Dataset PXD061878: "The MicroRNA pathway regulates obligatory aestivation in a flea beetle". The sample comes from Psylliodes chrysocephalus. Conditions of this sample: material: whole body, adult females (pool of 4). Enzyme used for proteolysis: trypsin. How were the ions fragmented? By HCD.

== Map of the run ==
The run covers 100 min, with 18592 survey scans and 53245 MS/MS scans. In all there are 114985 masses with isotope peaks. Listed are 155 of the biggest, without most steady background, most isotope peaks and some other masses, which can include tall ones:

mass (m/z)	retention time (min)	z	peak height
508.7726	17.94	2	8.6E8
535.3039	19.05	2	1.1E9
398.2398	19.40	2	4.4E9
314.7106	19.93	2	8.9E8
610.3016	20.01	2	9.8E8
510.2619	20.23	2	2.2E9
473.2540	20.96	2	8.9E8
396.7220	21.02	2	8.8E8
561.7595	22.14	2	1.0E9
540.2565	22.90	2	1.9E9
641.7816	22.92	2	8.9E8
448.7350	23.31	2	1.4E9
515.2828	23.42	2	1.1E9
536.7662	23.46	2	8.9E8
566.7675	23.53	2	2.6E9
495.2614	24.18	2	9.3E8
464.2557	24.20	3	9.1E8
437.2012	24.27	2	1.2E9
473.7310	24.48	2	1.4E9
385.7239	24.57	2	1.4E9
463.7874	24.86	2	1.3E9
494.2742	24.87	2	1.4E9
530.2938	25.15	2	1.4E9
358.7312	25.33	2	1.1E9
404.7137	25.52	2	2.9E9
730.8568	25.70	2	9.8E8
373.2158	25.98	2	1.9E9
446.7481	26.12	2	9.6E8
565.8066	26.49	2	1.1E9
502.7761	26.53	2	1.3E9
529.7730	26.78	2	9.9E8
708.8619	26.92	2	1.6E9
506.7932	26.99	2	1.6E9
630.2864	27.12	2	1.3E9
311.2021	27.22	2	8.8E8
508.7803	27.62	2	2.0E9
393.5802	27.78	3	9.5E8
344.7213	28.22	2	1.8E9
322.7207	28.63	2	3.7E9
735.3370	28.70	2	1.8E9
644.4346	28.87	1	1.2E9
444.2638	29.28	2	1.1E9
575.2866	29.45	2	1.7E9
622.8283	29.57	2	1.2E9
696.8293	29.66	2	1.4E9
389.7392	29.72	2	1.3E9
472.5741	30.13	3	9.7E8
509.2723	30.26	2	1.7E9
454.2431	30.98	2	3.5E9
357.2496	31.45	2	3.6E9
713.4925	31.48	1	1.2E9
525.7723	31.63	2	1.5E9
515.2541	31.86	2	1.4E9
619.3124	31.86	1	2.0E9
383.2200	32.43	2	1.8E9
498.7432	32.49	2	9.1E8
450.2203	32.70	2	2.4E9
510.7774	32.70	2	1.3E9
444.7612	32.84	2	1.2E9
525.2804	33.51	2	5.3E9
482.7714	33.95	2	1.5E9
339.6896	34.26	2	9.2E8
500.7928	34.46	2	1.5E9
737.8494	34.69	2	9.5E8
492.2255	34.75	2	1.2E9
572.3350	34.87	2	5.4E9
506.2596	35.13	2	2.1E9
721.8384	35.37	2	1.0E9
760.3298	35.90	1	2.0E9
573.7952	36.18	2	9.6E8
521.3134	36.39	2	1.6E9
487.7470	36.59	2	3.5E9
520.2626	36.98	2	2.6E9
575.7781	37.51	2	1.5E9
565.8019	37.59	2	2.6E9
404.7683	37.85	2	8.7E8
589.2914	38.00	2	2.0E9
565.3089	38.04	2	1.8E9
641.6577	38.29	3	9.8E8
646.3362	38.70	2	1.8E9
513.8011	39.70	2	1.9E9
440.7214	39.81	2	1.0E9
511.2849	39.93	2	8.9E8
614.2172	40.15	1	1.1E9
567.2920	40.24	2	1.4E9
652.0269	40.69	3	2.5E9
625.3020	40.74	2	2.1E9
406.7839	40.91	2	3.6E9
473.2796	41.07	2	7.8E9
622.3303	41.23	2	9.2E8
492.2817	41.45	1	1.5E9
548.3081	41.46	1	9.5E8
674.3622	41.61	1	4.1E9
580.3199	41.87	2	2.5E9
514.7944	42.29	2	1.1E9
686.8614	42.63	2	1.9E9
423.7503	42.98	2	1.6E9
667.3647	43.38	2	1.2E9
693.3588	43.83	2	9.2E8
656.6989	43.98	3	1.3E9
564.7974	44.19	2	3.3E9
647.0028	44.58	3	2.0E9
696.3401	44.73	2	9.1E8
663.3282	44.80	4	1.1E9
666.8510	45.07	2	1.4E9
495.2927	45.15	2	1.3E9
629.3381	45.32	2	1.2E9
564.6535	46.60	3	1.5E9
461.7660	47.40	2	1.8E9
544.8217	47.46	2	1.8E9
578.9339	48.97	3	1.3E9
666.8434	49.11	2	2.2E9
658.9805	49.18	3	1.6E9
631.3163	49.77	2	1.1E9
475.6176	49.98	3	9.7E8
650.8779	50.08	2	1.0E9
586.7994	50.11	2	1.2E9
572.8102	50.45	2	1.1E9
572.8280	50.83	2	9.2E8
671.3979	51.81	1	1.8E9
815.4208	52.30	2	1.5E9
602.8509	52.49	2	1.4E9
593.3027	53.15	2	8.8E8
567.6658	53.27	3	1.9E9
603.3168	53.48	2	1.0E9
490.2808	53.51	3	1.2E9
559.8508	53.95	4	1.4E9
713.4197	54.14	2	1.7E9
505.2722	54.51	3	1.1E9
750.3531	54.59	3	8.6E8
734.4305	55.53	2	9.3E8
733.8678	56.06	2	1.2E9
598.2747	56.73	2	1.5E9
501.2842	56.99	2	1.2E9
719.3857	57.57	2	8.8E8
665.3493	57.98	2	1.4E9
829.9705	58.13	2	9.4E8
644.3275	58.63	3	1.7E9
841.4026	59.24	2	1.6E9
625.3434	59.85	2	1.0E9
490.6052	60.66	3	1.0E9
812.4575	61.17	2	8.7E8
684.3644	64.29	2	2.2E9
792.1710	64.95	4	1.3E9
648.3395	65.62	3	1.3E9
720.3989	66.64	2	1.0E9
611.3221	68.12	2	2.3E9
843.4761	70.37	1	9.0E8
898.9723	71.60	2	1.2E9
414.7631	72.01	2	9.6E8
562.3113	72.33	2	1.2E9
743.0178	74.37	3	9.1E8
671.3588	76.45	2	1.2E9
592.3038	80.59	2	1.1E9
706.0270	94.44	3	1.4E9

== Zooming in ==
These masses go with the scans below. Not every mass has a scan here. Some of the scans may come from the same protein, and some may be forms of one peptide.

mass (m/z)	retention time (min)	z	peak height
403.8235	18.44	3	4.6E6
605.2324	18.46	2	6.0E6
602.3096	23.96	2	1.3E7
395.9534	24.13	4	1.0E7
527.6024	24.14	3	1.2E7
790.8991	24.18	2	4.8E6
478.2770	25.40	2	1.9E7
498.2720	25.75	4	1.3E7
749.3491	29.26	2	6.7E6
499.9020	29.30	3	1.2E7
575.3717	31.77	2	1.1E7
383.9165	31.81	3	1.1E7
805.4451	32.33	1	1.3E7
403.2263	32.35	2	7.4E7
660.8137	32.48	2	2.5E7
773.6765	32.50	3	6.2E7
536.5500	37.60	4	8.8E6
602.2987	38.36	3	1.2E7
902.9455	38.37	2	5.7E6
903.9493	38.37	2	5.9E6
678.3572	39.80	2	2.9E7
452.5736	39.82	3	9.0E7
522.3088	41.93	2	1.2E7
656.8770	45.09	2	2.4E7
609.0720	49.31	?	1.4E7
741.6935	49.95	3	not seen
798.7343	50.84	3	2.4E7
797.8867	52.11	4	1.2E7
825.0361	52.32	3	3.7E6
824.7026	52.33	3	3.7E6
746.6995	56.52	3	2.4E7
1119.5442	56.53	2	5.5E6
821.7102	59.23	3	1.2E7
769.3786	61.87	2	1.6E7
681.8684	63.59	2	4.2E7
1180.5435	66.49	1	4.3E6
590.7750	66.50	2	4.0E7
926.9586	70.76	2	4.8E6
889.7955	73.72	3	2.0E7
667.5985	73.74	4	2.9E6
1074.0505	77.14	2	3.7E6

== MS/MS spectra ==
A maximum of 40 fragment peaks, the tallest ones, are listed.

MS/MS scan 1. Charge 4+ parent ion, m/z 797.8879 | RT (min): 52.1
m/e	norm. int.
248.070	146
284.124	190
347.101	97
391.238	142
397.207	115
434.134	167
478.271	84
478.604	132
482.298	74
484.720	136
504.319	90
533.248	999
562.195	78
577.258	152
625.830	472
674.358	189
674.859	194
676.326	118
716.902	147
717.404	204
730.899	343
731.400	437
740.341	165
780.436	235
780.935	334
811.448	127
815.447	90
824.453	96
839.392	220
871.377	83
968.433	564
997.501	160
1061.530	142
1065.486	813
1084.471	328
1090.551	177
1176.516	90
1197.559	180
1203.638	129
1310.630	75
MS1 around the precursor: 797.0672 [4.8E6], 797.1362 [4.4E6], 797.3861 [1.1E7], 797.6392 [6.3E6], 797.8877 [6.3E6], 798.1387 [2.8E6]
What each peak is:
y6	740.34
y7	871.38
y8	968.43
y8²⁺	484.72
y9	1065.49
y9²⁺	533.25
y10-NH3	1176.52
internal-C[Carbamidomethyl]AD	347.10
internal-SC[Carbamidomethyl]AD	434.13
Leading candidate: HAMKPIHPINNPIVSC[Carbamidomethyl]ADQPPMSMEAFR (prob. 60%); alternatively something unlisted (prob. 40%)
Source protein: a variant or close relative of Peroxidase (PSYICH_LOCUS11006, A0A9P0GCZ4), if the peptide is right

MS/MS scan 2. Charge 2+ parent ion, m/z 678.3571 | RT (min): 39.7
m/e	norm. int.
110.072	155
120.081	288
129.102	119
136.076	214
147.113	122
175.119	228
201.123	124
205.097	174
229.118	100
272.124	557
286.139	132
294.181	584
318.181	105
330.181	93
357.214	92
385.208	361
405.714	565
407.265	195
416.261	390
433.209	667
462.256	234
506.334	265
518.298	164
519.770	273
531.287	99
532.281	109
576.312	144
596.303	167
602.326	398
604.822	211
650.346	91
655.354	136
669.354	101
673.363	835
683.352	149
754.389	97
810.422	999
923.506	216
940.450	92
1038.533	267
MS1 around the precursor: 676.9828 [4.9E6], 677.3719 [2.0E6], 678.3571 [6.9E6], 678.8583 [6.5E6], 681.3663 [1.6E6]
What each peak is:
y1	175.12
y3	416.26
y4	531.29
y5	602.33
y6	673.36
y7	810.42
y7²⁺	405.71
y8	923.51
y8²⁺	462.26
y9	1038.53
y9²⁺	519.77
y10²⁺	576.31
y11²⁺	604.82
b2	205.10
b3	318.18
b4	433.21
b6	683.35
b7	754.39
b9	940.45
y6-H2O	655.35
y11-NH3²⁺	596.30
p-H2O²⁺	669.35
internal-ID-CO	201.12
internal-ID	229.12
internal-GID	286.14
immonium H	110.07
immonium F	120.08
Leading candidate: FGIDIHAADIQR (prob. 99%)
Source protein: Peroxidase (PSYICH_LOCUS11006, A0A9P0GCZ4)

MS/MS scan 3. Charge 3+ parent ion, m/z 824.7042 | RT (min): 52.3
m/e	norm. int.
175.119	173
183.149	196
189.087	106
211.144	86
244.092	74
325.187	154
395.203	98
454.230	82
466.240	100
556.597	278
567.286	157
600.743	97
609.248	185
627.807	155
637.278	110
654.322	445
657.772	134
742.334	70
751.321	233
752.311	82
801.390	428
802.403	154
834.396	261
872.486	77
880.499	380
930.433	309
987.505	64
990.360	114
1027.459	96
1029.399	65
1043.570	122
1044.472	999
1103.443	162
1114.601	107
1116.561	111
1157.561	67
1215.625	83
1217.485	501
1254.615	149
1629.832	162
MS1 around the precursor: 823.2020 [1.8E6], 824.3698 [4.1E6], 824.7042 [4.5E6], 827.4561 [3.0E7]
What each peak is:
y1	175.12
y3	395.20
y4	466.24
y5	567.29
y6	654.32
y7	801.39
y8	930.43
y9	1044.47
y10	1157.56
y11	1254.62
y11²⁺	627.81
b2	189.09
b8	990.36
b9	1103.44
b10	1217.49
b10²⁺	609.25
b11²⁺	657.77
internal-PL-CO	183.15
internal-PL	211.14
internal-NE	244.09
internal-INP	325.19
internal-EINP	454.23
internal-PHC[Carbamidomethyl]EI	637.28
internal-PHC[Carbamidomethyl]EIN	751.32
Leading candidate: STYDPHC[Carbamidomethyl]EINPLNEFSTAGYR selected as M+1 (prob. 99%)
Source protein: Peroxidase (PSYICH_LOCUS11006, A0A9P0GCZ4)

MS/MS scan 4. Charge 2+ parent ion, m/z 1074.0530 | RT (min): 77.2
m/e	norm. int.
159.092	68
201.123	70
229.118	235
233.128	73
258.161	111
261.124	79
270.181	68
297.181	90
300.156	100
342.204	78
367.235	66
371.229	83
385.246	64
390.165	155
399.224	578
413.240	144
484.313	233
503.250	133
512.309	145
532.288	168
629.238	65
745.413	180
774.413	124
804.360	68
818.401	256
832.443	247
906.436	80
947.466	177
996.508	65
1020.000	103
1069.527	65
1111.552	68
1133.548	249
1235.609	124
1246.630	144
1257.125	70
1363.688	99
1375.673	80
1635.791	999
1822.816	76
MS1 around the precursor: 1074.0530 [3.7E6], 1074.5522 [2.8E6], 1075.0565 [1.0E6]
What each peak is:
y7	745.41
y8	832.44
y9	947.47
y10	1133.55
y11	1246.63
y12	1375.67
y14	1635.79
y14²⁺	818.40
b2	229.12
b3	342.20
b4	399.22
b5	512.31
a2	201.12
a4	371.23
a5	484.31
internal-PY-CO	233.13
internal-PY	261.12
internal-ELG	300.16
internal-PYE	390.17
internal-ELGI	413.24
internal-IPYE	503.25
internal-PYELWD	804.36
immonium W	159.09
Leading candidate: VELGIPYELWDSPSAEITK (prob. 99%)
Source protein: DUF3456 domain-containing protein (PSYICH_LOCUS766, A0A9P0CEB2)

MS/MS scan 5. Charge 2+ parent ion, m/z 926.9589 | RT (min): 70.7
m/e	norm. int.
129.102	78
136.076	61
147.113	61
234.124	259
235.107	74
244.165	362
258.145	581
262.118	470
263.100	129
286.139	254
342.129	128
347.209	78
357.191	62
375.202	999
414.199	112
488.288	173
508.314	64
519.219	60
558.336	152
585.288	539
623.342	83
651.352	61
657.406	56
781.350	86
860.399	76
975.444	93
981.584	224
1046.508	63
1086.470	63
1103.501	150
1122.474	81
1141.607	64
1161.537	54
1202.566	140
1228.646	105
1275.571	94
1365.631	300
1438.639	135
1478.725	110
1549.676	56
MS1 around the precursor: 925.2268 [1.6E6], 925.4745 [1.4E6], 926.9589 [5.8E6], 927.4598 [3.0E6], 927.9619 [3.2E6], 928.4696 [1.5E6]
What each peak is:
y1	147.11
y2	244.17
y5	585.29
y8	975.44
y9	1103.50
y10	1202.57
y11	1365.63
y12	1478.73
b2	262.12
b3	375.20
b4	488.29
b5	651.35
y1-H2O	129.10
y9-NH3	1086.47
b3-H2O	357.19
a2	234.12
a3	347.21
internal-PED	342.13
internal-QDFQ	519.22
immonium Y	136.08
Leading candidate: NFLIYVQDFQPEDPK (prob. 99%)
Source protein: Rab GDP dissociation inhibitor (PSYICH_LOCUS1420, A0A9P0G5Q4)
Probably co-isolated: DFMTESC[Carbamidomethyl]PNLVGLVNR (2+, m/z 926.44): b2 263.10, y5 558.34, y6 657.41, y9 981.58, y10 1141.61, y11 1228.65

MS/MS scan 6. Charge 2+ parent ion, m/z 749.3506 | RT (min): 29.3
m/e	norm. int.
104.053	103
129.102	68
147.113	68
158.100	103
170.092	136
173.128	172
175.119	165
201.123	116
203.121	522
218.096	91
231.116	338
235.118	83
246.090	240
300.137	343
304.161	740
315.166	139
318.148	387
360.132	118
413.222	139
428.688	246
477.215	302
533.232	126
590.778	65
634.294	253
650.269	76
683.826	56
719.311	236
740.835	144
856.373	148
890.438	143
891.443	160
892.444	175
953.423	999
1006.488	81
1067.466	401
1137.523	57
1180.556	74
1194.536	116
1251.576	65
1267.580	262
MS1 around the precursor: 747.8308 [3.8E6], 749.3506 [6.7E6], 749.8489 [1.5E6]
What each peak is:
y1	175.12
y2	304.16
y4	533.23
y5	719.31
y6	856.37
y6²⁺	428.69
y7	953.42
y7²⁺	477.22
y8	1067.47
y9	1180.56
y9²⁺	590.78
y10	1267.58
y10²⁺	634.29
y11²⁺	683.83
b2	231.12
b3	318.15
b10	1194.54
b3-H2O	300.14
b4-H2O	413.22
a2	203.12
p-NH3²⁺	740.84
internal-SI-CO	173.13
internal-SI	201.12
internal-PH	235.12
internal-SIN	315.17
internal-PHWND	650.27
immonium M	104.05
Leading candidate: MVSINPHWNDER (prob. 99%)
Source protein: Peroxidase (PSYICH_LOCUS11006, A0A9P0GCZ4)

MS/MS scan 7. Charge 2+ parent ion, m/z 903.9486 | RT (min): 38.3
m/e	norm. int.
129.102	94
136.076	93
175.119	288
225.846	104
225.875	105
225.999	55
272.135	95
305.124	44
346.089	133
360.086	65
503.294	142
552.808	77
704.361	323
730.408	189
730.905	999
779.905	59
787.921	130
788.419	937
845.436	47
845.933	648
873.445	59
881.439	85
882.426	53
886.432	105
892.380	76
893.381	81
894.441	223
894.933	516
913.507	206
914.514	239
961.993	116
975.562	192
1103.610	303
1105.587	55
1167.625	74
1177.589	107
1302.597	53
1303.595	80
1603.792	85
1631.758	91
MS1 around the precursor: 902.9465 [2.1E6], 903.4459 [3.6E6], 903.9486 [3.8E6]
What each peak is:
y1	175.12
y4	503.29
y8	913.51
y12²⁺	730.41
y13²⁺	787.92
y14²⁺	845.44
b3	346.09
b7	892.38
b11	1302.60
y2-NH3	272.14
p-NH3²⁺	894.44
immonium Y	136.08
y12²⁺+i	730.91
y13²⁺+i	788.42
y14²⁺+i	845.93
b7+i	893.38
y8+i	914.51
b11+i	1303.60
Leading candidate: DDDYLNRPAIETINR selected as M+2 (prob. 90%)
Source protein: Rab GDP dissociation inhibitor (PSYICH_LOCUS1420, A0A9P0G5Q4)

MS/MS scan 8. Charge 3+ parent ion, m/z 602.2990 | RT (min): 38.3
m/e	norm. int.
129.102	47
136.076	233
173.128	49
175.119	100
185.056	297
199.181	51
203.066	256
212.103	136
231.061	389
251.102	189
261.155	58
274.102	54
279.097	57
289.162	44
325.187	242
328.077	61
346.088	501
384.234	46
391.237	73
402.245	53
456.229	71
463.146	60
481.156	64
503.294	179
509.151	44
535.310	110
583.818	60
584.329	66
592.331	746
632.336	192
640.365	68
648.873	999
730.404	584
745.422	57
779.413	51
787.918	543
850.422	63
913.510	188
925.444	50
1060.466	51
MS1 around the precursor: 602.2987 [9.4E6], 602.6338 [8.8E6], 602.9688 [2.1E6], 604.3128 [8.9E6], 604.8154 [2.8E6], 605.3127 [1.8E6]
What each peak is:
y1	175.12
y2	289.16
y3	402.25
y4	503.29
y5	632.34
y6	745.42
y8	913.51
y9²⁺	535.31
y10²⁺	592.33
y11²⁺	648.87
y12²⁺	730.40
y13²⁺	787.92
b2	231.06
b3	346.09
b4	509.15
b9	1060.47
y3-H2O	384.23
y10-NH3²⁺	583.82
y11-NH3²⁺	640.37
b3-H2O	328.08
a2	203.07
a4	481.16
internal-DY-CO	251.10
internal-DY	279.10
immonium Y	136.08
Leading candidate: DDDYLNRPAIETINR (prob. 99%)
Source protein: Rab GDP dissociation inhibitor (PSYICH_LOCUS1420, A0A9P0G5Q4)

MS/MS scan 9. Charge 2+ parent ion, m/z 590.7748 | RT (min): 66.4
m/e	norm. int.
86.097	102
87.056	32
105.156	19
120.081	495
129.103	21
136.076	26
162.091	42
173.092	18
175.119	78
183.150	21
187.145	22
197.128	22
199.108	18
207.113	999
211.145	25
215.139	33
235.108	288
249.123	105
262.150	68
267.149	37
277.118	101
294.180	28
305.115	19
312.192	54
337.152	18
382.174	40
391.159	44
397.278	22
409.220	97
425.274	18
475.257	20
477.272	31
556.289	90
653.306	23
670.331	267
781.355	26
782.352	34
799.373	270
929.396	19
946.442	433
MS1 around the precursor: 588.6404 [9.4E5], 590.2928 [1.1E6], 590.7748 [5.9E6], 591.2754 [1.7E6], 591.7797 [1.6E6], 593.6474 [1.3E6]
What each peak is:
y1	175.12
y2	262.15
y3	409.22
y4	556.29
y5	670.33
y6	799.37
y7	946.44
b2	235.11
b3	382.17
y5-NH3	653.31
y6-H2O	781.36
y6-NH3	782.35
a2	207.11
internal-FE-CO	249.12
internal-FE	277.12
internal-FEN	391.16
immonium N	87.06
immonium F	120.08
Leading candidate: SFFENFFSR (prob. 99%)
Source protein: Peroxidase (PSYICH_LOCUS11006, A0A9P0GCZ4)

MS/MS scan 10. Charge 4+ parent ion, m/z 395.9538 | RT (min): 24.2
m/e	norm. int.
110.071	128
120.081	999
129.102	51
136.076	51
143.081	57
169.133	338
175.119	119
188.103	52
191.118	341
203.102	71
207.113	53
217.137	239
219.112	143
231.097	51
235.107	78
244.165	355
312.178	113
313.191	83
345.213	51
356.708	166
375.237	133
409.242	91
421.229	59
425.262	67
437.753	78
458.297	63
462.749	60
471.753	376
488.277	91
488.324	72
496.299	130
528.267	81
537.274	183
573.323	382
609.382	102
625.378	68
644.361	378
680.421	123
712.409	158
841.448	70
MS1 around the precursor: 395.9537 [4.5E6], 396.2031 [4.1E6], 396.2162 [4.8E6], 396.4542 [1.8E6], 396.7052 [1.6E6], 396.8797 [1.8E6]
What each peak is:
y1	175.12
y2	312.18
y3	425.26
y4	496.30
y5	609.38
y6	680.42
y7²⁺	409.24
y8²⁺	437.75
y9²⁺	488.28
a2	188.10
immonium H	110.07
immonium F	120.08
Leading candidate: NTQDFTGHALALHR (prob. 99%)
Source protein: Rab GDP dissociation inhibitor (PSYICH_LOCUS1420, A0A9P0G5Q4)
Probably co-isolated: LMTESHISLR (3+, m/z 396.22): y3 375.24, y5 625.38, y6 712.41, y7 841.45

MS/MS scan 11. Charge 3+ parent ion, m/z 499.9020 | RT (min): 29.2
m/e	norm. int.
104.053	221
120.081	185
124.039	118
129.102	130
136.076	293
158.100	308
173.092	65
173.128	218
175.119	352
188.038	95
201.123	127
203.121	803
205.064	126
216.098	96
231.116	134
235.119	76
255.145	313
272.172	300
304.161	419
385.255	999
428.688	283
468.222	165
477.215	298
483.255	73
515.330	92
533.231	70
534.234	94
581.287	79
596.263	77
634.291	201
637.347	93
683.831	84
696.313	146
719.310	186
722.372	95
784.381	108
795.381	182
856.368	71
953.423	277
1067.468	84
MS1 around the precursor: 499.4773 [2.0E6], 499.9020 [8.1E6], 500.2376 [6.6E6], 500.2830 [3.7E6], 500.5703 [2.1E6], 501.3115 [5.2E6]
Same neutral mass as scan 6, in a different charge state and at about the same time. Recurring here: that scan's y5, y6, y6²⁺, y7, y7²⁺, y8, y10²⁺ and y11²⁺.
What each peak is:
y1	175.12
y2	304.16
y4	533.23
y5	719.31
y6	856.37
y6²⁺	428.69
y7	953.42
y7²⁺	477.22
y8	1067.47
y8²⁺	534.23
y10²⁺	634.29
y11²⁺	683.83
b2	231.12
a2	203.12
internal-SI-CO	173.13
internal-SI	201.12
internal-PH	235.12
immonium M	104.05
Leading candidate: MVSINPHWNDER (prob. 99%)
Source protein: Peroxidase (PSYICH_LOCUS11006, A0A9P0GCZ4)

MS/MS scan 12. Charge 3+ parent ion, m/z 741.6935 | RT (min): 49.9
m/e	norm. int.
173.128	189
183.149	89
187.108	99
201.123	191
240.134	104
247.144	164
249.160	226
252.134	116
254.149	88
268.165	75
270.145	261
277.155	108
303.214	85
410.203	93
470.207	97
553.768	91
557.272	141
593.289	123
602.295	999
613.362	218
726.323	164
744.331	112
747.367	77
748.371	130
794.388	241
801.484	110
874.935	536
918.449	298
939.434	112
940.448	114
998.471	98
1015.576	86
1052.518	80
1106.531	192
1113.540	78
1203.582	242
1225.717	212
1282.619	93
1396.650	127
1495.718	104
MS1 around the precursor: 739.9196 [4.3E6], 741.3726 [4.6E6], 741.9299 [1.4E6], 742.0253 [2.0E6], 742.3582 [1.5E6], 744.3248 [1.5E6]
What each peak is:
y3	470.21
y6	794.39
y9	1106.53
y9²⁺	553.77
y10	1203.58
y10²⁺	602.30
b2	277.16
y10-H2O²⁺	593.29
a2	249.16
internal-ATP-H2O	252.13
internal-PLG	268.17
internal-ATP	270.15
internal-TPPN	410.20
Leading candidate: YLPLGSGC[Carbamidomethyl]ATPPNTPNIC[Carbamidomethyl]YK (prob. 90%)
Source protein: Peroxidase (PSYICH_LOCUS11006, A0A9P0GCZ4)
Probably co-isolated: VTSVSPGVVNTEIFENMDRK (3+, m/z 741.38): b2 201.12, y2 303.21, y7 939.43, y8 1052.52, y10 1282.62, y11 1396.65, y12 1495.72

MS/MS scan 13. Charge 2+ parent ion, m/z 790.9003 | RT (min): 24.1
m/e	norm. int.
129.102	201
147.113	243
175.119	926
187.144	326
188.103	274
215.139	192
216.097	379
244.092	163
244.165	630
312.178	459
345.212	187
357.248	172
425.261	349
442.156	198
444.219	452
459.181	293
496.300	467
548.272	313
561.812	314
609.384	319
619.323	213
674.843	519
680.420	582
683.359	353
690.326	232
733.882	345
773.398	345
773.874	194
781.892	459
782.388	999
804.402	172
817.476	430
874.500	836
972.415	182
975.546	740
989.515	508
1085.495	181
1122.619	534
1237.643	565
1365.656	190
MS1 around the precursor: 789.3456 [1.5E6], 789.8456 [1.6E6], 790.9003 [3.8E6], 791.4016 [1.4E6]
Same neutral mass as scan 10, in a different charge state and at about the same time. The peaks in common include scan 10's y1, y2, y3, y4, y5 and y6.
What each peak is:
y1	175.12
y2	312.18
y3	425.26
y4	496.30
y5	609.38
y6	680.42
y7	817.48
y8	874.50
y9	975.55
y10	1122.62
y10²⁺	561.81
y11	1237.64
y11²⁺	619.32
y12²⁺	683.36
y13²⁺	733.88
b2	216.10
b4	459.18
b9	972.42
b10	1085.50
y12-NH3²⁺	674.84
b4-NH3	442.16
a2	188.10
p-H2O²⁺	781.89
p-NH3²⁺	782.39
internal-QD	244.09
Leading candidate: NTQDFTGHALALHR (prob. 99%)
Source protein: Rab GDP dissociation inhibitor (PSYICH_LOCUS1420, A0A9P0G5Q4)

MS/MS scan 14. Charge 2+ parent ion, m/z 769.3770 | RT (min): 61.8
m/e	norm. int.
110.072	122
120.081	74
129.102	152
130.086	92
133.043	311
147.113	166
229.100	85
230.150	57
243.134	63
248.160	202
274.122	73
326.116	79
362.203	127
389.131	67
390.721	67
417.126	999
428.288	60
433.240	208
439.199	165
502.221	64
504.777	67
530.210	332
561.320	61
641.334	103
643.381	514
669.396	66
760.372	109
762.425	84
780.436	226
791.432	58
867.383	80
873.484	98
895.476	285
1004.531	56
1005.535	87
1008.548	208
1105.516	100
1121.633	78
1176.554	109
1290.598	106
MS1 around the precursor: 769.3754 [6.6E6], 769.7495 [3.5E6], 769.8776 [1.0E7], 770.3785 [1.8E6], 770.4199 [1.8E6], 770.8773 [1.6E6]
What each peak is:
y1	147.11
y2	248.16
y3	362.20
y4	433.24
y6	643.38
y7	780.44
y7²⁺	390.72
y9	1008.55
y9²⁺	504.78
y10	1121.63
y10²⁺	561.32
y11²⁺	641.33
b3	417.13
b4	530.21
b9	1105.52
b10	1176.55
b11	1290.60
y1-H2O	129.10
y1-NH3	130.09
y2-H2O	230.15
y7-H2O	762.43
a2	229.10
a3	389.13
p-H2O²⁺	760.37
internal-IC[Carbamidomethyl]	274.12
immonium H	110.07
immonium C(cam)	133.04
Leading candidate: C[Pyro-carbamidomethyl]IC[Carbamidomethyl]LLDHPIANTK (prob. 75%); alternatively something unlisted (prob. 25%)
Source protein: Rab GDP dissociation inhibitor (PSYICH_LOCUS1420, A0A9P0G5Q4), if the peptide is right

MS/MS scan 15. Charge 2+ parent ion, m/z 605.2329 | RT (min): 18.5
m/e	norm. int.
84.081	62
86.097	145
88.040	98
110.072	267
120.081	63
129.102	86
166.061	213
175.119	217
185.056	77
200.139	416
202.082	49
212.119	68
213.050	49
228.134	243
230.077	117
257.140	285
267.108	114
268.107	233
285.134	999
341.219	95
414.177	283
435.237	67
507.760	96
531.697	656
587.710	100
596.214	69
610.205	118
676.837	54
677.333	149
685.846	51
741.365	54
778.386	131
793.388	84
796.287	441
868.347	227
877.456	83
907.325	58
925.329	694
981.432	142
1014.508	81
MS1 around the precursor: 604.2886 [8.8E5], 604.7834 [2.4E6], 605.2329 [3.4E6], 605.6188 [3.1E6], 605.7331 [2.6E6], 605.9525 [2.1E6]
What each peak is:
y1	175.12
y4	610.21
y5	796.29
y6	925.33
y7²⁺	531.70
b2	285.13
b3	414.18
y6-H2O	907.33
a2	257.14
internal-HE	267.11
immonium D	88.04
immonium H	110.07
immonium F	120.08
Leading candidate: FHEWC[Carbamidomethyl]C[Carbamidomethyl]DR (prob. 99%)
Source protein: Peroxidase (PSYICH_LOCUS11006, A0A9P0GCZ4)
Probably co-isolated: DNSQQEVHVTNQPYR (3+, m/z 605.62): b2 230.08, y3 435.24, y5 677.33, y6 778.39, y7 877.46, y8 1014.51

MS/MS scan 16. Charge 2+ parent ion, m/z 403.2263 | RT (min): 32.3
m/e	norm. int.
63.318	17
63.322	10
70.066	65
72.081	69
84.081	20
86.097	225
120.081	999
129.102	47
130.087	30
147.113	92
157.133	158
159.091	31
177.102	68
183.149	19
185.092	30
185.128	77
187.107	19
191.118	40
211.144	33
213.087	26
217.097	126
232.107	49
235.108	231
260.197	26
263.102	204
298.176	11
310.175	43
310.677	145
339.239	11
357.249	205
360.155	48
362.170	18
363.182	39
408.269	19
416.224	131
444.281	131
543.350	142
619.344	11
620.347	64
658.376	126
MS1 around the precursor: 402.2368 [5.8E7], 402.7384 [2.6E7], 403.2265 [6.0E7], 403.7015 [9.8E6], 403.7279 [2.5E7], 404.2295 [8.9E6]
What each peak is:
y1	147.11
y2	260.20
y3	357.25
y4	444.28
y5	543.35
y6	658.38
b2	263.10
b3	362.17
y1-H2O	129.10
y1-NH3	130.09
y3-H2O	339.24
a2	235.11
internal-PL-CO	183.15
internal-SP	185.09
internal-VS	187.11
internal-PL	211.14
internal-SPL	298.18
immonium P	70.07
immonium V	72.08
immonium K-NH3	84.08
immonium L/I	86.10
immonium F	120.08
Leading candidate: FDVSPLK (prob. 99%)
Source protein: Peroxidase (PSYICH_LOCUS11006, A0A9P0GCZ4)

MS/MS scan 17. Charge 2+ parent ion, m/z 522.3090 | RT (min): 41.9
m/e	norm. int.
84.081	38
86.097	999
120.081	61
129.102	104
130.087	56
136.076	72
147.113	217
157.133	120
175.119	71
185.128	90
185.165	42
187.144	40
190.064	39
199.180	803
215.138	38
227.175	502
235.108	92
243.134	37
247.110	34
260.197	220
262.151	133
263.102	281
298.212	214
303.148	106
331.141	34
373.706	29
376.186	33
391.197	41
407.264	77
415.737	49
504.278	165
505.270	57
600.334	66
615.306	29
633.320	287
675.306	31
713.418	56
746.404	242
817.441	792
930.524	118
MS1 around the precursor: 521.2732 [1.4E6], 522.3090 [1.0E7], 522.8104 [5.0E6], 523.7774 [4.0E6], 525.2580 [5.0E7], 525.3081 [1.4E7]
What each peak is:
y1	175.12
y2	262.15
y3	391.20
y4	504.28
y5	633.32
y6	746.40
y6²⁺	373.71
y7	817.44
y8	930.52
b2	227.18
b3	298.21
y5-H2O	615.31
a2	199.18
internal-LA-CO	157.13
internal-LA	185.13
internal-IE-CO	215.14
internal-IE	243.13
immonium L/I	86.10
Leading candidate: ILAIELESR (prob. 99%)
Source protein: DUF3456 domain-containing protein (PSYICH_LOCUS766, A0A9P0CEB2)

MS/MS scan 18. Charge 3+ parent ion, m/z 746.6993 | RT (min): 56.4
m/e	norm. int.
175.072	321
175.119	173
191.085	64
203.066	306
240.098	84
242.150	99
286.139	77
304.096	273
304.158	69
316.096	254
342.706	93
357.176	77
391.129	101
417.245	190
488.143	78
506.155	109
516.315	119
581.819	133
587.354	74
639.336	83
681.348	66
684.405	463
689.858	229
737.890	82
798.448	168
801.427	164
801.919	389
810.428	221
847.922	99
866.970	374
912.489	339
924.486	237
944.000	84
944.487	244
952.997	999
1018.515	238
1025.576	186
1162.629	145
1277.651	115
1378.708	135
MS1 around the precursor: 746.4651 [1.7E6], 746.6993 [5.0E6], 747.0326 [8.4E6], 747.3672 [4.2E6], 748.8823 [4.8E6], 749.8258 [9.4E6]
What each peak is:
y1	175.12
y2	304.16
y3	417.25
y4	516.32
y5	587.35
y6	684.41
y6²⁺	342.71
y7	798.45
y8	912.49
y9	1025.58
y10	1162.63
y10²⁺	581.82
y11	1277.65
y11²⁺	639.34
y12	1378.71
y12²⁺	689.86
y14²⁺	810.43
y15²⁺	866.97
y16²⁺	924.49
y17²⁺	953.00
y18²⁺	1018.52
b2	203.07
b4	391.13
b5	506.16
y12-NH3²⁺	681.35
y13-NH3²⁺	737.89
y14-H2O²⁺	801.43
y14-NH3²⁺	801.92
y17-H2O²⁺	944.00
y17-NH3²⁺	944.49
b3-H2O	316.10
b5-H2O	488.14
a2	175.07
internal-LQ	242.15
internal-GDL	286.14
internal-MGD	304.10
internal-DLQ	357.18
Leading candidate: DSMGDLQLTDHLNNPAVLER (prob. 99%)
Source protein: Peroxidase (PSYICH_LOCUS11006, A0A9P0GCZ4)

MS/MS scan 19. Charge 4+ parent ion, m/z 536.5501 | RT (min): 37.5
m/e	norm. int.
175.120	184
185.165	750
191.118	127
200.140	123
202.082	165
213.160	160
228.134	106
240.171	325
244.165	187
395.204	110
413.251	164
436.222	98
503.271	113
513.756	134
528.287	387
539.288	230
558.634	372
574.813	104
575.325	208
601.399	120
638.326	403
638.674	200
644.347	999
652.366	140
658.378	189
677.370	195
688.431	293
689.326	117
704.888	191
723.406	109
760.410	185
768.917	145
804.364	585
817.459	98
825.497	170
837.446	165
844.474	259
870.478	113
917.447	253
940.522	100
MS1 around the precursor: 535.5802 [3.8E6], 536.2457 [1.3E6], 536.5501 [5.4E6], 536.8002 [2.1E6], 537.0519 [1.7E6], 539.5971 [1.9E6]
What each peak is:
y1	175.12
y5	601.40
y6	688.43
y7	825.50
y7²⁺	413.25
y8	940.52
y9²⁺	539.29
y10²⁺	574.81
y12²⁺	704.89
y13²⁺	768.92
y14²⁺	837.45
y14³⁺	558.63
y17³⁺	644.35
y18³⁺	677.37
b2	213.16
y13-NH3²⁺	760.41
a2	185.17
internal-SGIH	395.20
Leading candidate: LVSGIHQFIAHDHSVTLLR (prob. 99%)
Source protein: Peroxidase (PSYICH_LOCUS11006, A0A9P0GCZ4)

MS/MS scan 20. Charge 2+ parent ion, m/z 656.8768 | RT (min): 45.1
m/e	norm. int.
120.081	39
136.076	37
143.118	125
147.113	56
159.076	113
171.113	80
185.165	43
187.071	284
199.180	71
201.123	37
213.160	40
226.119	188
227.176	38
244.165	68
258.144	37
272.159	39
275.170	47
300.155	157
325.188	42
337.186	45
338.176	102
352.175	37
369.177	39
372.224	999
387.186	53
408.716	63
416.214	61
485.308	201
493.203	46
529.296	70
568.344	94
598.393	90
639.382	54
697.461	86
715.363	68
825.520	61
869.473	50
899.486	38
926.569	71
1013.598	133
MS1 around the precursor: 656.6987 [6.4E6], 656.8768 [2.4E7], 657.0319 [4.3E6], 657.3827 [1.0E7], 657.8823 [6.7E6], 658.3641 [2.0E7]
What each peak is:
y1	147.11
y2	275.17
y3	372.22
y4	485.31
y5	598.39
y6	697.46
y7	825.52
y8	926.57
y9	1013.60
b2	187.07
b3	300.16
b4	387.19
b7	715.36
y2-NH3	258.14
b4-H2O	369.18
a2	159.08
a3	272.16
internal-VI-CO	185.17
internal-II-CO	199.18
internal-LS	201.12
internal-VI	213.16
internal-PQ	226.12
internal-II	227.18
internal-STQV	416.21
Leading candidate: DALSTQVIIPQK (prob. 99%)
Source protein: Rab GDP dissociation inhibitor (PSYICH_LOCUS1420, A0A9P0G5Q4)

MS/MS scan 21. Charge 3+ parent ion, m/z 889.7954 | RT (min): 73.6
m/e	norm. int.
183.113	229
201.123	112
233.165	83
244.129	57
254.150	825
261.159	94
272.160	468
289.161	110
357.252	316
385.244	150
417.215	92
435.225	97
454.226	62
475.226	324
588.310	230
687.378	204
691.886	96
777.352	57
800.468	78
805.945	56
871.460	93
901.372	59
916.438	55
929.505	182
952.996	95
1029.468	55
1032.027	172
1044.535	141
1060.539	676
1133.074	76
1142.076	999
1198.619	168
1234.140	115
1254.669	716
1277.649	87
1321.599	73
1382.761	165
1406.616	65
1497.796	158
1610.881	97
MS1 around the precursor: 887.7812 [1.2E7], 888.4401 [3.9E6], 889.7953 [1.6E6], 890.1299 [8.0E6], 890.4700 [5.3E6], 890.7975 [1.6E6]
What each peak is:
y3	289.16
y5	475.23
y6	588.31
y7	687.38
y8	800.47
y9	929.51
y10	1044.54
y12	1254.67
y13	1382.76
y13²⁺	691.89
y14	1497.80
y15	1610.88
y15²⁺	805.95
y16²⁺	871.46
y17²⁺	953.00
y19²⁺	1032.03
y20²⁺	1060.54
y21²⁺	1142.08
y22²⁺	1198.62
y23²⁺	1234.14
y24²⁺	1277.65
b2	201.12
b3	272.16
b4	385.24
y21-H2O²⁺	1133.07
b2-H2O	183.11
b3-H2O	254.15
a4	357.25
internal-DK	244.13
internal-SAIY	435.23
Leading candidate: LSAIYGGTYMLDKPIDEIVLGEGGR (prob. 99%)
Source protein: Rab GDP dissociation inhibitor (PSYICH_LOCUS1420, A0A9P0G5Q4)

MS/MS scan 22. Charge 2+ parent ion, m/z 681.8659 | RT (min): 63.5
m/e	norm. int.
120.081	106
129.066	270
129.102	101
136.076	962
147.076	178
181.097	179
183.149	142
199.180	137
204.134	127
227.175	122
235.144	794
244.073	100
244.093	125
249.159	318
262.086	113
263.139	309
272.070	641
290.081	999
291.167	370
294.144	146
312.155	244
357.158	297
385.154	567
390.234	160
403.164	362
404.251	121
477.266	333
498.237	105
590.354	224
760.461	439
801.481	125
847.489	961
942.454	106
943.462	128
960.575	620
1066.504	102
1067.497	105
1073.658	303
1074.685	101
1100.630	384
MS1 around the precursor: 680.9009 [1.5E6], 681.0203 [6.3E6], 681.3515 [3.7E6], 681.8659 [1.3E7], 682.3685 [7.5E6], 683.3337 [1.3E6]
What each peak is:
y2	204.13
y3	291.17
y4	390.23
y5	477.27
y6	590.35
y8	760.46
y9	847.49
y10	960.58
y11	1073.66
b2	290.08
b3	403.16
y1-H2O	129.10
b2-H2O	272.07
b3-H2O	385.15
b4-H2O	498.24
a2	262.09
internal-IL-CO	199.18
internal-IL	227.18
Leading candidate: EC[Carbamidomethyl]ILSGLLSVSGK (prob. 99%)
Source protein: Rab GDP dissociation inhibitor (PSYICH_LOCUS1420, A0A9P0G5Q4)

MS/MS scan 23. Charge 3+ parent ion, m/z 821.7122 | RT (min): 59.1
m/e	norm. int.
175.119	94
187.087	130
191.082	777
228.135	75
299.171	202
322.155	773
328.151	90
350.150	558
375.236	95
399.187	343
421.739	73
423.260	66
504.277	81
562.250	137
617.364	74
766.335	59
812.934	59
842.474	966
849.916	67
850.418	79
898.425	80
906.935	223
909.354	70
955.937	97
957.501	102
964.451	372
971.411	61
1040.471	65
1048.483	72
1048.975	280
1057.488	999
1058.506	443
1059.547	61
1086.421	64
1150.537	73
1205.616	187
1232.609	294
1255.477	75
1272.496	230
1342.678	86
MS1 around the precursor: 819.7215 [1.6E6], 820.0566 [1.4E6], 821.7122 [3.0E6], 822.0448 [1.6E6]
What each peak is:
y1	175.12
y3	375.24
y4	504.28
y5	617.36
y7	842.47
y7²⁺	421.74
y8	957.50
y10	1205.62
y11	1342.68
y14²⁺	849.92
y15²⁺	906.94
y16²⁺	964.45
y17²⁺	1057.49
y18²⁺	1150.54
b2	350.15
y15-NH3²⁺	898.43
y16-NH3²⁺	955.94
y17-H2O²⁺	1048.48
y17-NH3²⁺	1048.98
b15-H2O²⁺	971.41
a2	322.16
y14²⁺+i	850.42
Leading candidate: YWWDNNQNHFTDPQLESIR (prob. 99%)
Source protein: Peroxidase (PSYICH_LOCUS11006, A0A9P0GCZ4)

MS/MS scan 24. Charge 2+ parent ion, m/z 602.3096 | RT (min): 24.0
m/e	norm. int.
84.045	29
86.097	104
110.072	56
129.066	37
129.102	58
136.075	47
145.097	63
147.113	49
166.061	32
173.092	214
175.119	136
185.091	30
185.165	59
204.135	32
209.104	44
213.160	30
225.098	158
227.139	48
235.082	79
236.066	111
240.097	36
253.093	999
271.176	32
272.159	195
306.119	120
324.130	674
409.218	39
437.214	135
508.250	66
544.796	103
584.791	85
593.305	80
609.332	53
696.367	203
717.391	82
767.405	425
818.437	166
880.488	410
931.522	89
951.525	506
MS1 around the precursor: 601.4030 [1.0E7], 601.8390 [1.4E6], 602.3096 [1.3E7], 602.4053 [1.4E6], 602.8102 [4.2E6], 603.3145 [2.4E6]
What each peak is:
y1	175.12
y5	609.33
y6	696.37
y7	767.41
y8	880.49
y9	951.53
y10²⁺	544.80
b2	253.09
b3	324.13
b4	437.21
b5	508.25
y2-NH3	271.18
b2-H2O	235.08
b3-H2O	306.12
a2	225.10
a4	409.22
p-H2O²⁺	593.31
internal-HA	209.10
immonium L/I	86.10
immonium H	110.07
immonium Y	136.08
Leading candidate: DHALASYSAIR (prob. 99%)
Source protein: Peroxidase (PSYICH_LOCUS11006, A0A9P0GCZ4)
Probably co-isolated: TAVITGANTGIGK (2+, m/z 601.84): y1 147.11, b2 173.09, y2 204.14, b3 272.16, y8 717.39, y9 818.44, y10 931.52

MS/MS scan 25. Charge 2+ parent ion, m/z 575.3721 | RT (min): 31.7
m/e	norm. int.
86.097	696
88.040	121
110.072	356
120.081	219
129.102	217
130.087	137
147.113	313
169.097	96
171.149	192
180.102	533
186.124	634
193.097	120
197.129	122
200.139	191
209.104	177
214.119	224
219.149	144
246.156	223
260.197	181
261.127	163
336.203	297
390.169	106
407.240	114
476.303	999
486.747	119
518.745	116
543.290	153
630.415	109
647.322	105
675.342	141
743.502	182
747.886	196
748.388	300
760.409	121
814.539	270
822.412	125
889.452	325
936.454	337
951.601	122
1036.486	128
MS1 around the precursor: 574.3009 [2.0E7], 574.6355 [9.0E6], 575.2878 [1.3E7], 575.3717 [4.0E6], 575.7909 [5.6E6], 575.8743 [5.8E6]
What each peak is:
y1	147.11
y2	260.20
y6	630.42
y7	743.50
y8	814.54
y9	951.60
y9²⁺	476.30
b3	336.20
b4	407.24
y1-H2O	129.10
y1-NH3	130.09
a2	171.15
internal-HA	209.10
immonium L/I	86.10
immonium H	110.07
Leading candidate: VVHAILVASLK (prob. 99%)
Source protein: Peroxidase (PSYICH_LOCUS11006, A0A9P0GCZ4)

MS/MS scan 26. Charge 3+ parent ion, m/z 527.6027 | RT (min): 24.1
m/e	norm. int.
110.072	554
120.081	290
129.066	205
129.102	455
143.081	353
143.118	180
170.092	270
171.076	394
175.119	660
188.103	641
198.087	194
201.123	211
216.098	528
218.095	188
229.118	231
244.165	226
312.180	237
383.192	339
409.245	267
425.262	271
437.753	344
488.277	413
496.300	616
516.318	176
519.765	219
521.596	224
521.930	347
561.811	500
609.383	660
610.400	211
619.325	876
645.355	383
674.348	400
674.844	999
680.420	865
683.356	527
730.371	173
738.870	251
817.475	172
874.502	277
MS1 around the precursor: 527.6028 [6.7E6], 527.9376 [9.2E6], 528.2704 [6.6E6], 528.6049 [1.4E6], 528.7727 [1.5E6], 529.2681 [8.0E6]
The same neutral mass as scan 10, in a different charge state and at about the same time. The peaks in common include that scan's y2, y3, y4, y5, y6, y7²⁺, y8²⁺ and y9²⁺.
What each peak is:
y1	175.12
y2	312.18
y3	425.26
y4	496.30
y5	609.38
y6	680.42
y7	817.48
y7²⁺	409.25
y8	874.50
y8²⁺	437.75
y9²⁺	488.28
y10²⁺	561.81
y11²⁺	619.33
y12²⁺	683.36
b2	216.10
y12-H2O²⁺	674.35
y12-NH3²⁺	674.84
b2-H2O	198.09
a2	188.10
p-H2O³⁺	521.60
p-NH3³⁺	521.93
immonium H	110.07
immonium F	120.08
Leading candidate: NTQDFTGHALALHR (prob. 99%)
Source protein: Rab GDP dissociation inhibitor (PSYICH_LOCUS1420, A0A9P0G5Q4)

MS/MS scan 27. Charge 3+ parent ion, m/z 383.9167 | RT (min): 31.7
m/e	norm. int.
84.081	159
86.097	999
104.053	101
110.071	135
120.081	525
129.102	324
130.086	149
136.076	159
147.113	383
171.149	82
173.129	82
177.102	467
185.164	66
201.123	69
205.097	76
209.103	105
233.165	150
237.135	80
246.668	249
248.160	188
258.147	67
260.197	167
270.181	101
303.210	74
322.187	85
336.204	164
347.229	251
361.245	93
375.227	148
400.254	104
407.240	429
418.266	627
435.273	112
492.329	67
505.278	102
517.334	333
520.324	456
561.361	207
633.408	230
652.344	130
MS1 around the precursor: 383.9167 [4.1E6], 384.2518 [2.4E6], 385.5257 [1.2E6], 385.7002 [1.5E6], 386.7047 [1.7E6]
The same neutral mass as scan 25, in a different charge state and at about the same time. The peaks in common include scan 25's b3, b4, y1 and y2.
What each peak is:
y1	147.11
y2	260.20
y3	347.23
y4	418.27
y5	517.33
b3	336.20
b4	407.24
b5	520.32
b6	633.41
y1-H2O	129.10
y1-NH3	130.09
y4-H2O	400.25
y4-NH3²⁺	201.12
a2	171.15
a5	492.33
internal-HA	209.10
internal-VH	237.14
internal-VAS	258.15
internal-HAI	322.19
internal-HAIL	435.27
immonium K-NH3	84.08
immonium L/I	86.10
immonium H	110.07
Leading candidate: VVHAILVASLK (prob. 99%)
Source protein: Peroxidase (PSYICH_LOCUS11006, A0A9P0GCZ4)

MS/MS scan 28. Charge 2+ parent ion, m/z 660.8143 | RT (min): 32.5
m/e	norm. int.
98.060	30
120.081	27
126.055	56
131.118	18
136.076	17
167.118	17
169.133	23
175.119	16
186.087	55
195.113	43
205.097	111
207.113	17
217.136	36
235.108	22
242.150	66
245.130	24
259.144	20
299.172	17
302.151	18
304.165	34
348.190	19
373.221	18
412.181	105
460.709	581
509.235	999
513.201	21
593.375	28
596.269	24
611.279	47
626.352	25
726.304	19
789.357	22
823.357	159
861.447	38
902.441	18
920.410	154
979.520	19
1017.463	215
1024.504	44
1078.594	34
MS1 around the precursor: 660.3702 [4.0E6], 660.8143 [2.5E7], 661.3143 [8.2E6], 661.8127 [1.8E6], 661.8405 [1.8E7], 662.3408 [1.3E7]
What each peak is:
y1	175.12
y5	611.28
y6	726.30
y7	823.36
y7²⁺	412.18
y8	920.41
y8²⁺	460.71
y9	1017.46
y9²⁺	509.24
b2	205.10
b3	304.17
internal-PP-CO	167.12
internal-PP	195.11
immonium F	120.08
immonium Y	136.08
Leading candidate: FGVPPPDESYGR (prob. 99%)
Source protein: Rab GDP dissociation inhibitor (PSYICH_LOCUS1420, A0A9P0G5Q4)

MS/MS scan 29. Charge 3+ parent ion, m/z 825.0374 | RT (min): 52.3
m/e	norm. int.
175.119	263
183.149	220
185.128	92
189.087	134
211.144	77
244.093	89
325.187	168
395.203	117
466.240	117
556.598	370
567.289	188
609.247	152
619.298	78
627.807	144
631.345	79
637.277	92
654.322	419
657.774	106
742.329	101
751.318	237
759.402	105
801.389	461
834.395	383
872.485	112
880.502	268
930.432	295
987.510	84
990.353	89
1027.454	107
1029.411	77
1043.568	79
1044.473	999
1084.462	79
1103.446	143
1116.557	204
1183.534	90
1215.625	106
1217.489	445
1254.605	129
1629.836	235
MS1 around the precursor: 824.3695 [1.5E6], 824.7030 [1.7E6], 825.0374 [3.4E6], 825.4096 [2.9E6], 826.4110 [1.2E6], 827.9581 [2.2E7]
What each peak is:
y1	175.12
y3	395.20
y4	466.24
y5	567.29
y6	654.32
y7	801.39
y8	930.43
y9	1044.47
y11	1254.61
y11²⁺	627.81
b2	189.09
b8	990.35
b9	1103.45
b10	1217.49
b10²⁺	609.25
b11²⁺	657.77
y9-NH3	1027.45
y11-NH3²⁺	619.30
y20-H2O²⁺	1183.53
internal-PL-CO	183.15
internal-PL	211.14
internal-NE	244.09
internal-INP	325.19
internal-PHC[Carbamidomethyl]EI	637.28
internal-PHC[Carbamidomethyl]EIN	751.32
Leading candidate: STYDPHC[Carbamidomethyl]EINPLNEFSTAGYR selected as M+2 (prob. 99%)
Source protein: Peroxidase (PSYICH_LOCUS11006, A0A9P0GCZ4)

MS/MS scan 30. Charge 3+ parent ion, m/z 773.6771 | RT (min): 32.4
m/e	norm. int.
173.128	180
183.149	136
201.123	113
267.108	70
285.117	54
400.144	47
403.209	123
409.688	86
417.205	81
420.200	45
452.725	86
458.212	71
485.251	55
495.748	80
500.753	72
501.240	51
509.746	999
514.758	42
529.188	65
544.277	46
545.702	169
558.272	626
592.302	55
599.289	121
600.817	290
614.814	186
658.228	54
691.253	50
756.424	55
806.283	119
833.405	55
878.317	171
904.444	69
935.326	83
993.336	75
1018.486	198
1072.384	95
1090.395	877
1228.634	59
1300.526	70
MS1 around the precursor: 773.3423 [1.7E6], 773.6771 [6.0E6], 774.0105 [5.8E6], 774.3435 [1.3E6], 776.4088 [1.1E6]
What each peak is: no assignments
Leading candidate: not identified

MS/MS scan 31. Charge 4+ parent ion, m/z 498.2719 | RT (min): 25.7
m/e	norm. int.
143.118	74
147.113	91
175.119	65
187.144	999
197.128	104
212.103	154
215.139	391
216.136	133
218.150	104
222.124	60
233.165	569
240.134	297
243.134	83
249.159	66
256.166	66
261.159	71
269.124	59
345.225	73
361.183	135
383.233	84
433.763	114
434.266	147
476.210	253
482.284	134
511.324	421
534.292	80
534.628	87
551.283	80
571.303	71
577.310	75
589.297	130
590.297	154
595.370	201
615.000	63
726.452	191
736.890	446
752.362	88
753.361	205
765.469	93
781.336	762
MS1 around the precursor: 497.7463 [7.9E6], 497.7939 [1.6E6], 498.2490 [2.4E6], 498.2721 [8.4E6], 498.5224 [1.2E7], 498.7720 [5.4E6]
What each peak is:
y1	147.11
y2	218.15
y5	511.32
y5²⁺	256.17
y7	726.45
y14²⁺	736.89
y15³⁺	534.29
y16³⁺	577.31
y17³⁺	615.00
b2	261.16
a2	233.17
y15³⁺+i	534.63
Leading candidate: FIEKPNYSDGISKPPVAK (prob. 90%)
Source protein: Peroxidase (PSYICH_LOCUS11006, A0A9P0GCZ4)

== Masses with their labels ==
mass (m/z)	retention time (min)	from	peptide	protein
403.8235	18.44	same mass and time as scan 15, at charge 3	FHEWC[Carbamidomethyl]C[Carbamidomethyl]DR	Peroxidase (A0A9P0GCZ4)
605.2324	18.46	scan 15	FHEWC[Carbamidomethyl]C[Carbamidomethyl]DR	Peroxidase (A0A9P0GCZ4)
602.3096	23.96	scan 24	DHALASYSAIR	Peroxidase (A0A9P0GCZ4)
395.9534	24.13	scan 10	NTQDFTGHALALHR	Rab GDP dissociation inhibitor (A0A9P0G5Q4)
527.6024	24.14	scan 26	NTQDFTGHALALHR	Rab GDP dissociation inhibitor (A0A9P0G5Q4)
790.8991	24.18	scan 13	NTQDFTGHALALHR	Rab GDP dissociation inhibitor (A0A9P0G5Q4)
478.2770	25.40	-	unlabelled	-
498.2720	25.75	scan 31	FIEKPNYSDGISKPPVAK	Peroxidase (A0A9P0GCZ4)
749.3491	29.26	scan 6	MVSINPHWNDER	Peroxidase (A0A9P0GCZ4)
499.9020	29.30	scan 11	MVSINPHWNDER	Peroxidase (A0A9P0GCZ4)
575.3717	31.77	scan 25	VVHAILVASLK	Peroxidase (A0A9P0GCZ4)
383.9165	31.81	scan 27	VVHAILVASLK	Peroxidase (A0A9P0GCZ4)
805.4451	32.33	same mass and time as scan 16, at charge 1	FDVSPLK	Peroxidase (A0A9P0GCZ4)
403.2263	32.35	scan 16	FDVSPLK	Peroxidase (A0A9P0GCZ4)
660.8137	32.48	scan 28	FGVPPPDESYGR	Rab GDP dissociation inhibitor (A0A9P0G5Q4)
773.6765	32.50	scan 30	unlabelled	-
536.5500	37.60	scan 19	LVSGIHQFIAHDHSVTLLR	Peroxidase (A0A9P0GCZ4)
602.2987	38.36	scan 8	DDDYLNRPAIETINR	Rab GDP dissociation inhibitor (A0A9P0G5Q4)
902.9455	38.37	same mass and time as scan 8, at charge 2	DDDYLNRPAIETINR	Rab GDP dissociation inhibitor (A0A9P0G5Q4)
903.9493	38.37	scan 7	DDDYLNRPAIETINR selected as M+2	Rab GDP dissociation inhibitor (A0A9P0G5Q4)
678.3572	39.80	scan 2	FGIDIHAADIQR	Peroxidase (A0A9P0GCZ4)
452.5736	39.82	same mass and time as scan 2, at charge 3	FGIDIHAADIQR	Peroxidase (A0A9P0GCZ4)
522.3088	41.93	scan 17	ILAIELESR	DUF3456 domain-containing protein (A0A9P0CEB2)
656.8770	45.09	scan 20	DALSTQVIIPQK	Rab GDP dissociation inhibitor (A0A9P0G5Q4)
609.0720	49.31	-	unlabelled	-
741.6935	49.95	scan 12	YLPLGSGC[Carbamidomethyl]ATPPNTPNIC[Carbamidomethyl]YK	Peroxidase (A0A9P0GCZ4)
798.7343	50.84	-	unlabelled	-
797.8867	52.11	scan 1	HAMKPIHPINNPIVSC[Carbamidomethyl]ADQPPMSMEAFR (uncertain)	a variant or close relative of Peroxidase (A0A9P0GCZ4), if the peptide is right
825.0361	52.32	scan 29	STYDPHC[Carbamidomethyl]EINPLNEFSTAGYR selected as M+2	Peroxidase (A0A9P0GCZ4)
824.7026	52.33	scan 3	STYDPHC[Carbamidomethyl]EINPLNEFSTAGYR selected as M+1	Peroxidase (A0A9P0GCZ4)
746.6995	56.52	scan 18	DSMGDLQLTDHLNNPAVLER	Peroxidase (A0A9P0GCZ4)
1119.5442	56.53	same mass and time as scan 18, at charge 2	DSMGDLQLTDHLNNPAVLER	Peroxidase (A0A9P0GCZ4)
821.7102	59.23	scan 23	YWWDNNQNHFTDPQLESIR	Peroxidase (A0A9P0GCZ4)
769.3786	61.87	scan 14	C[Pyro-carbamidomethyl]IC[Carbamidomethyl]LLDHPIANTK (uncertain)	Rab GDP dissociation inhibitor (A0A9P0G5Q4), if the peptide is right
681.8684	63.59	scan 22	EC[Carbamidomethyl]ILSGLLSVSGK	Rab GDP dissociation inhibitor (A0A9P0G5Q4)
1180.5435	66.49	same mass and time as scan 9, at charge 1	SFFENFFSR	Peroxidase (A0A9P0GCZ4)
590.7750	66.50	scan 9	SFFENFFSR	Peroxidase (A0A9P0GCZ4)
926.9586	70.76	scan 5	NFLIYVQDFQPEDPK	Rab GDP dissociation inhibitor (A0A9P0G5Q4)
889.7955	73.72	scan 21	LSAIYGGTYMLDKPIDEIVLGEGGR	Rab GDP dissociation inhibitor (A0A9P0G5Q4)
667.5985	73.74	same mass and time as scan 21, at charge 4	LSAIYGGTYMLDKPIDEIVLGEGGR	Rab GDP dissociation inhibitor (A0A9P0G5Q4)
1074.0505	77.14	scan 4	VELGIPYELWDSPSAEITK	DUF3456 domain-containing protein (A0A9P0CEB2)

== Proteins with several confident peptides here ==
- Scans 2, 3, 6, 9, 11, 12, 15, 16, 18, 19, 23, 24, 25, 27, 29 and 31: 13 peptides of Peroxidase (PSYICH_LOCUS11006, A0A9P0GCZ4). These scans cover residues 65-82, 111-129, 232-251, 273-292, 339-370, 377-396, 429-447, 450-460, 534-552 and 610-618 of its 622 residues. Scan 1 may belong here too.
- Scans 4 and 17: 2 peptides of DUF3456 domain-containing protein (PSYICH_LOCUS766, A0A9P0CEB2). These scans cover residues 39-47 and 129-147 of its 214 residues.
- Scans 5, 7, 8, 10, 13, 20, 21, 22, 26 and 28: 7 peptides of Rab GDP dissociation inhibitor (PSYICH_LOCUS1420, A0A9P0G5Q4). These scans cover residues 16-28, 56-67, 141-155, 179-207, 240-264 and 313-324 of its 443 residues. Scan 14 may belong here too.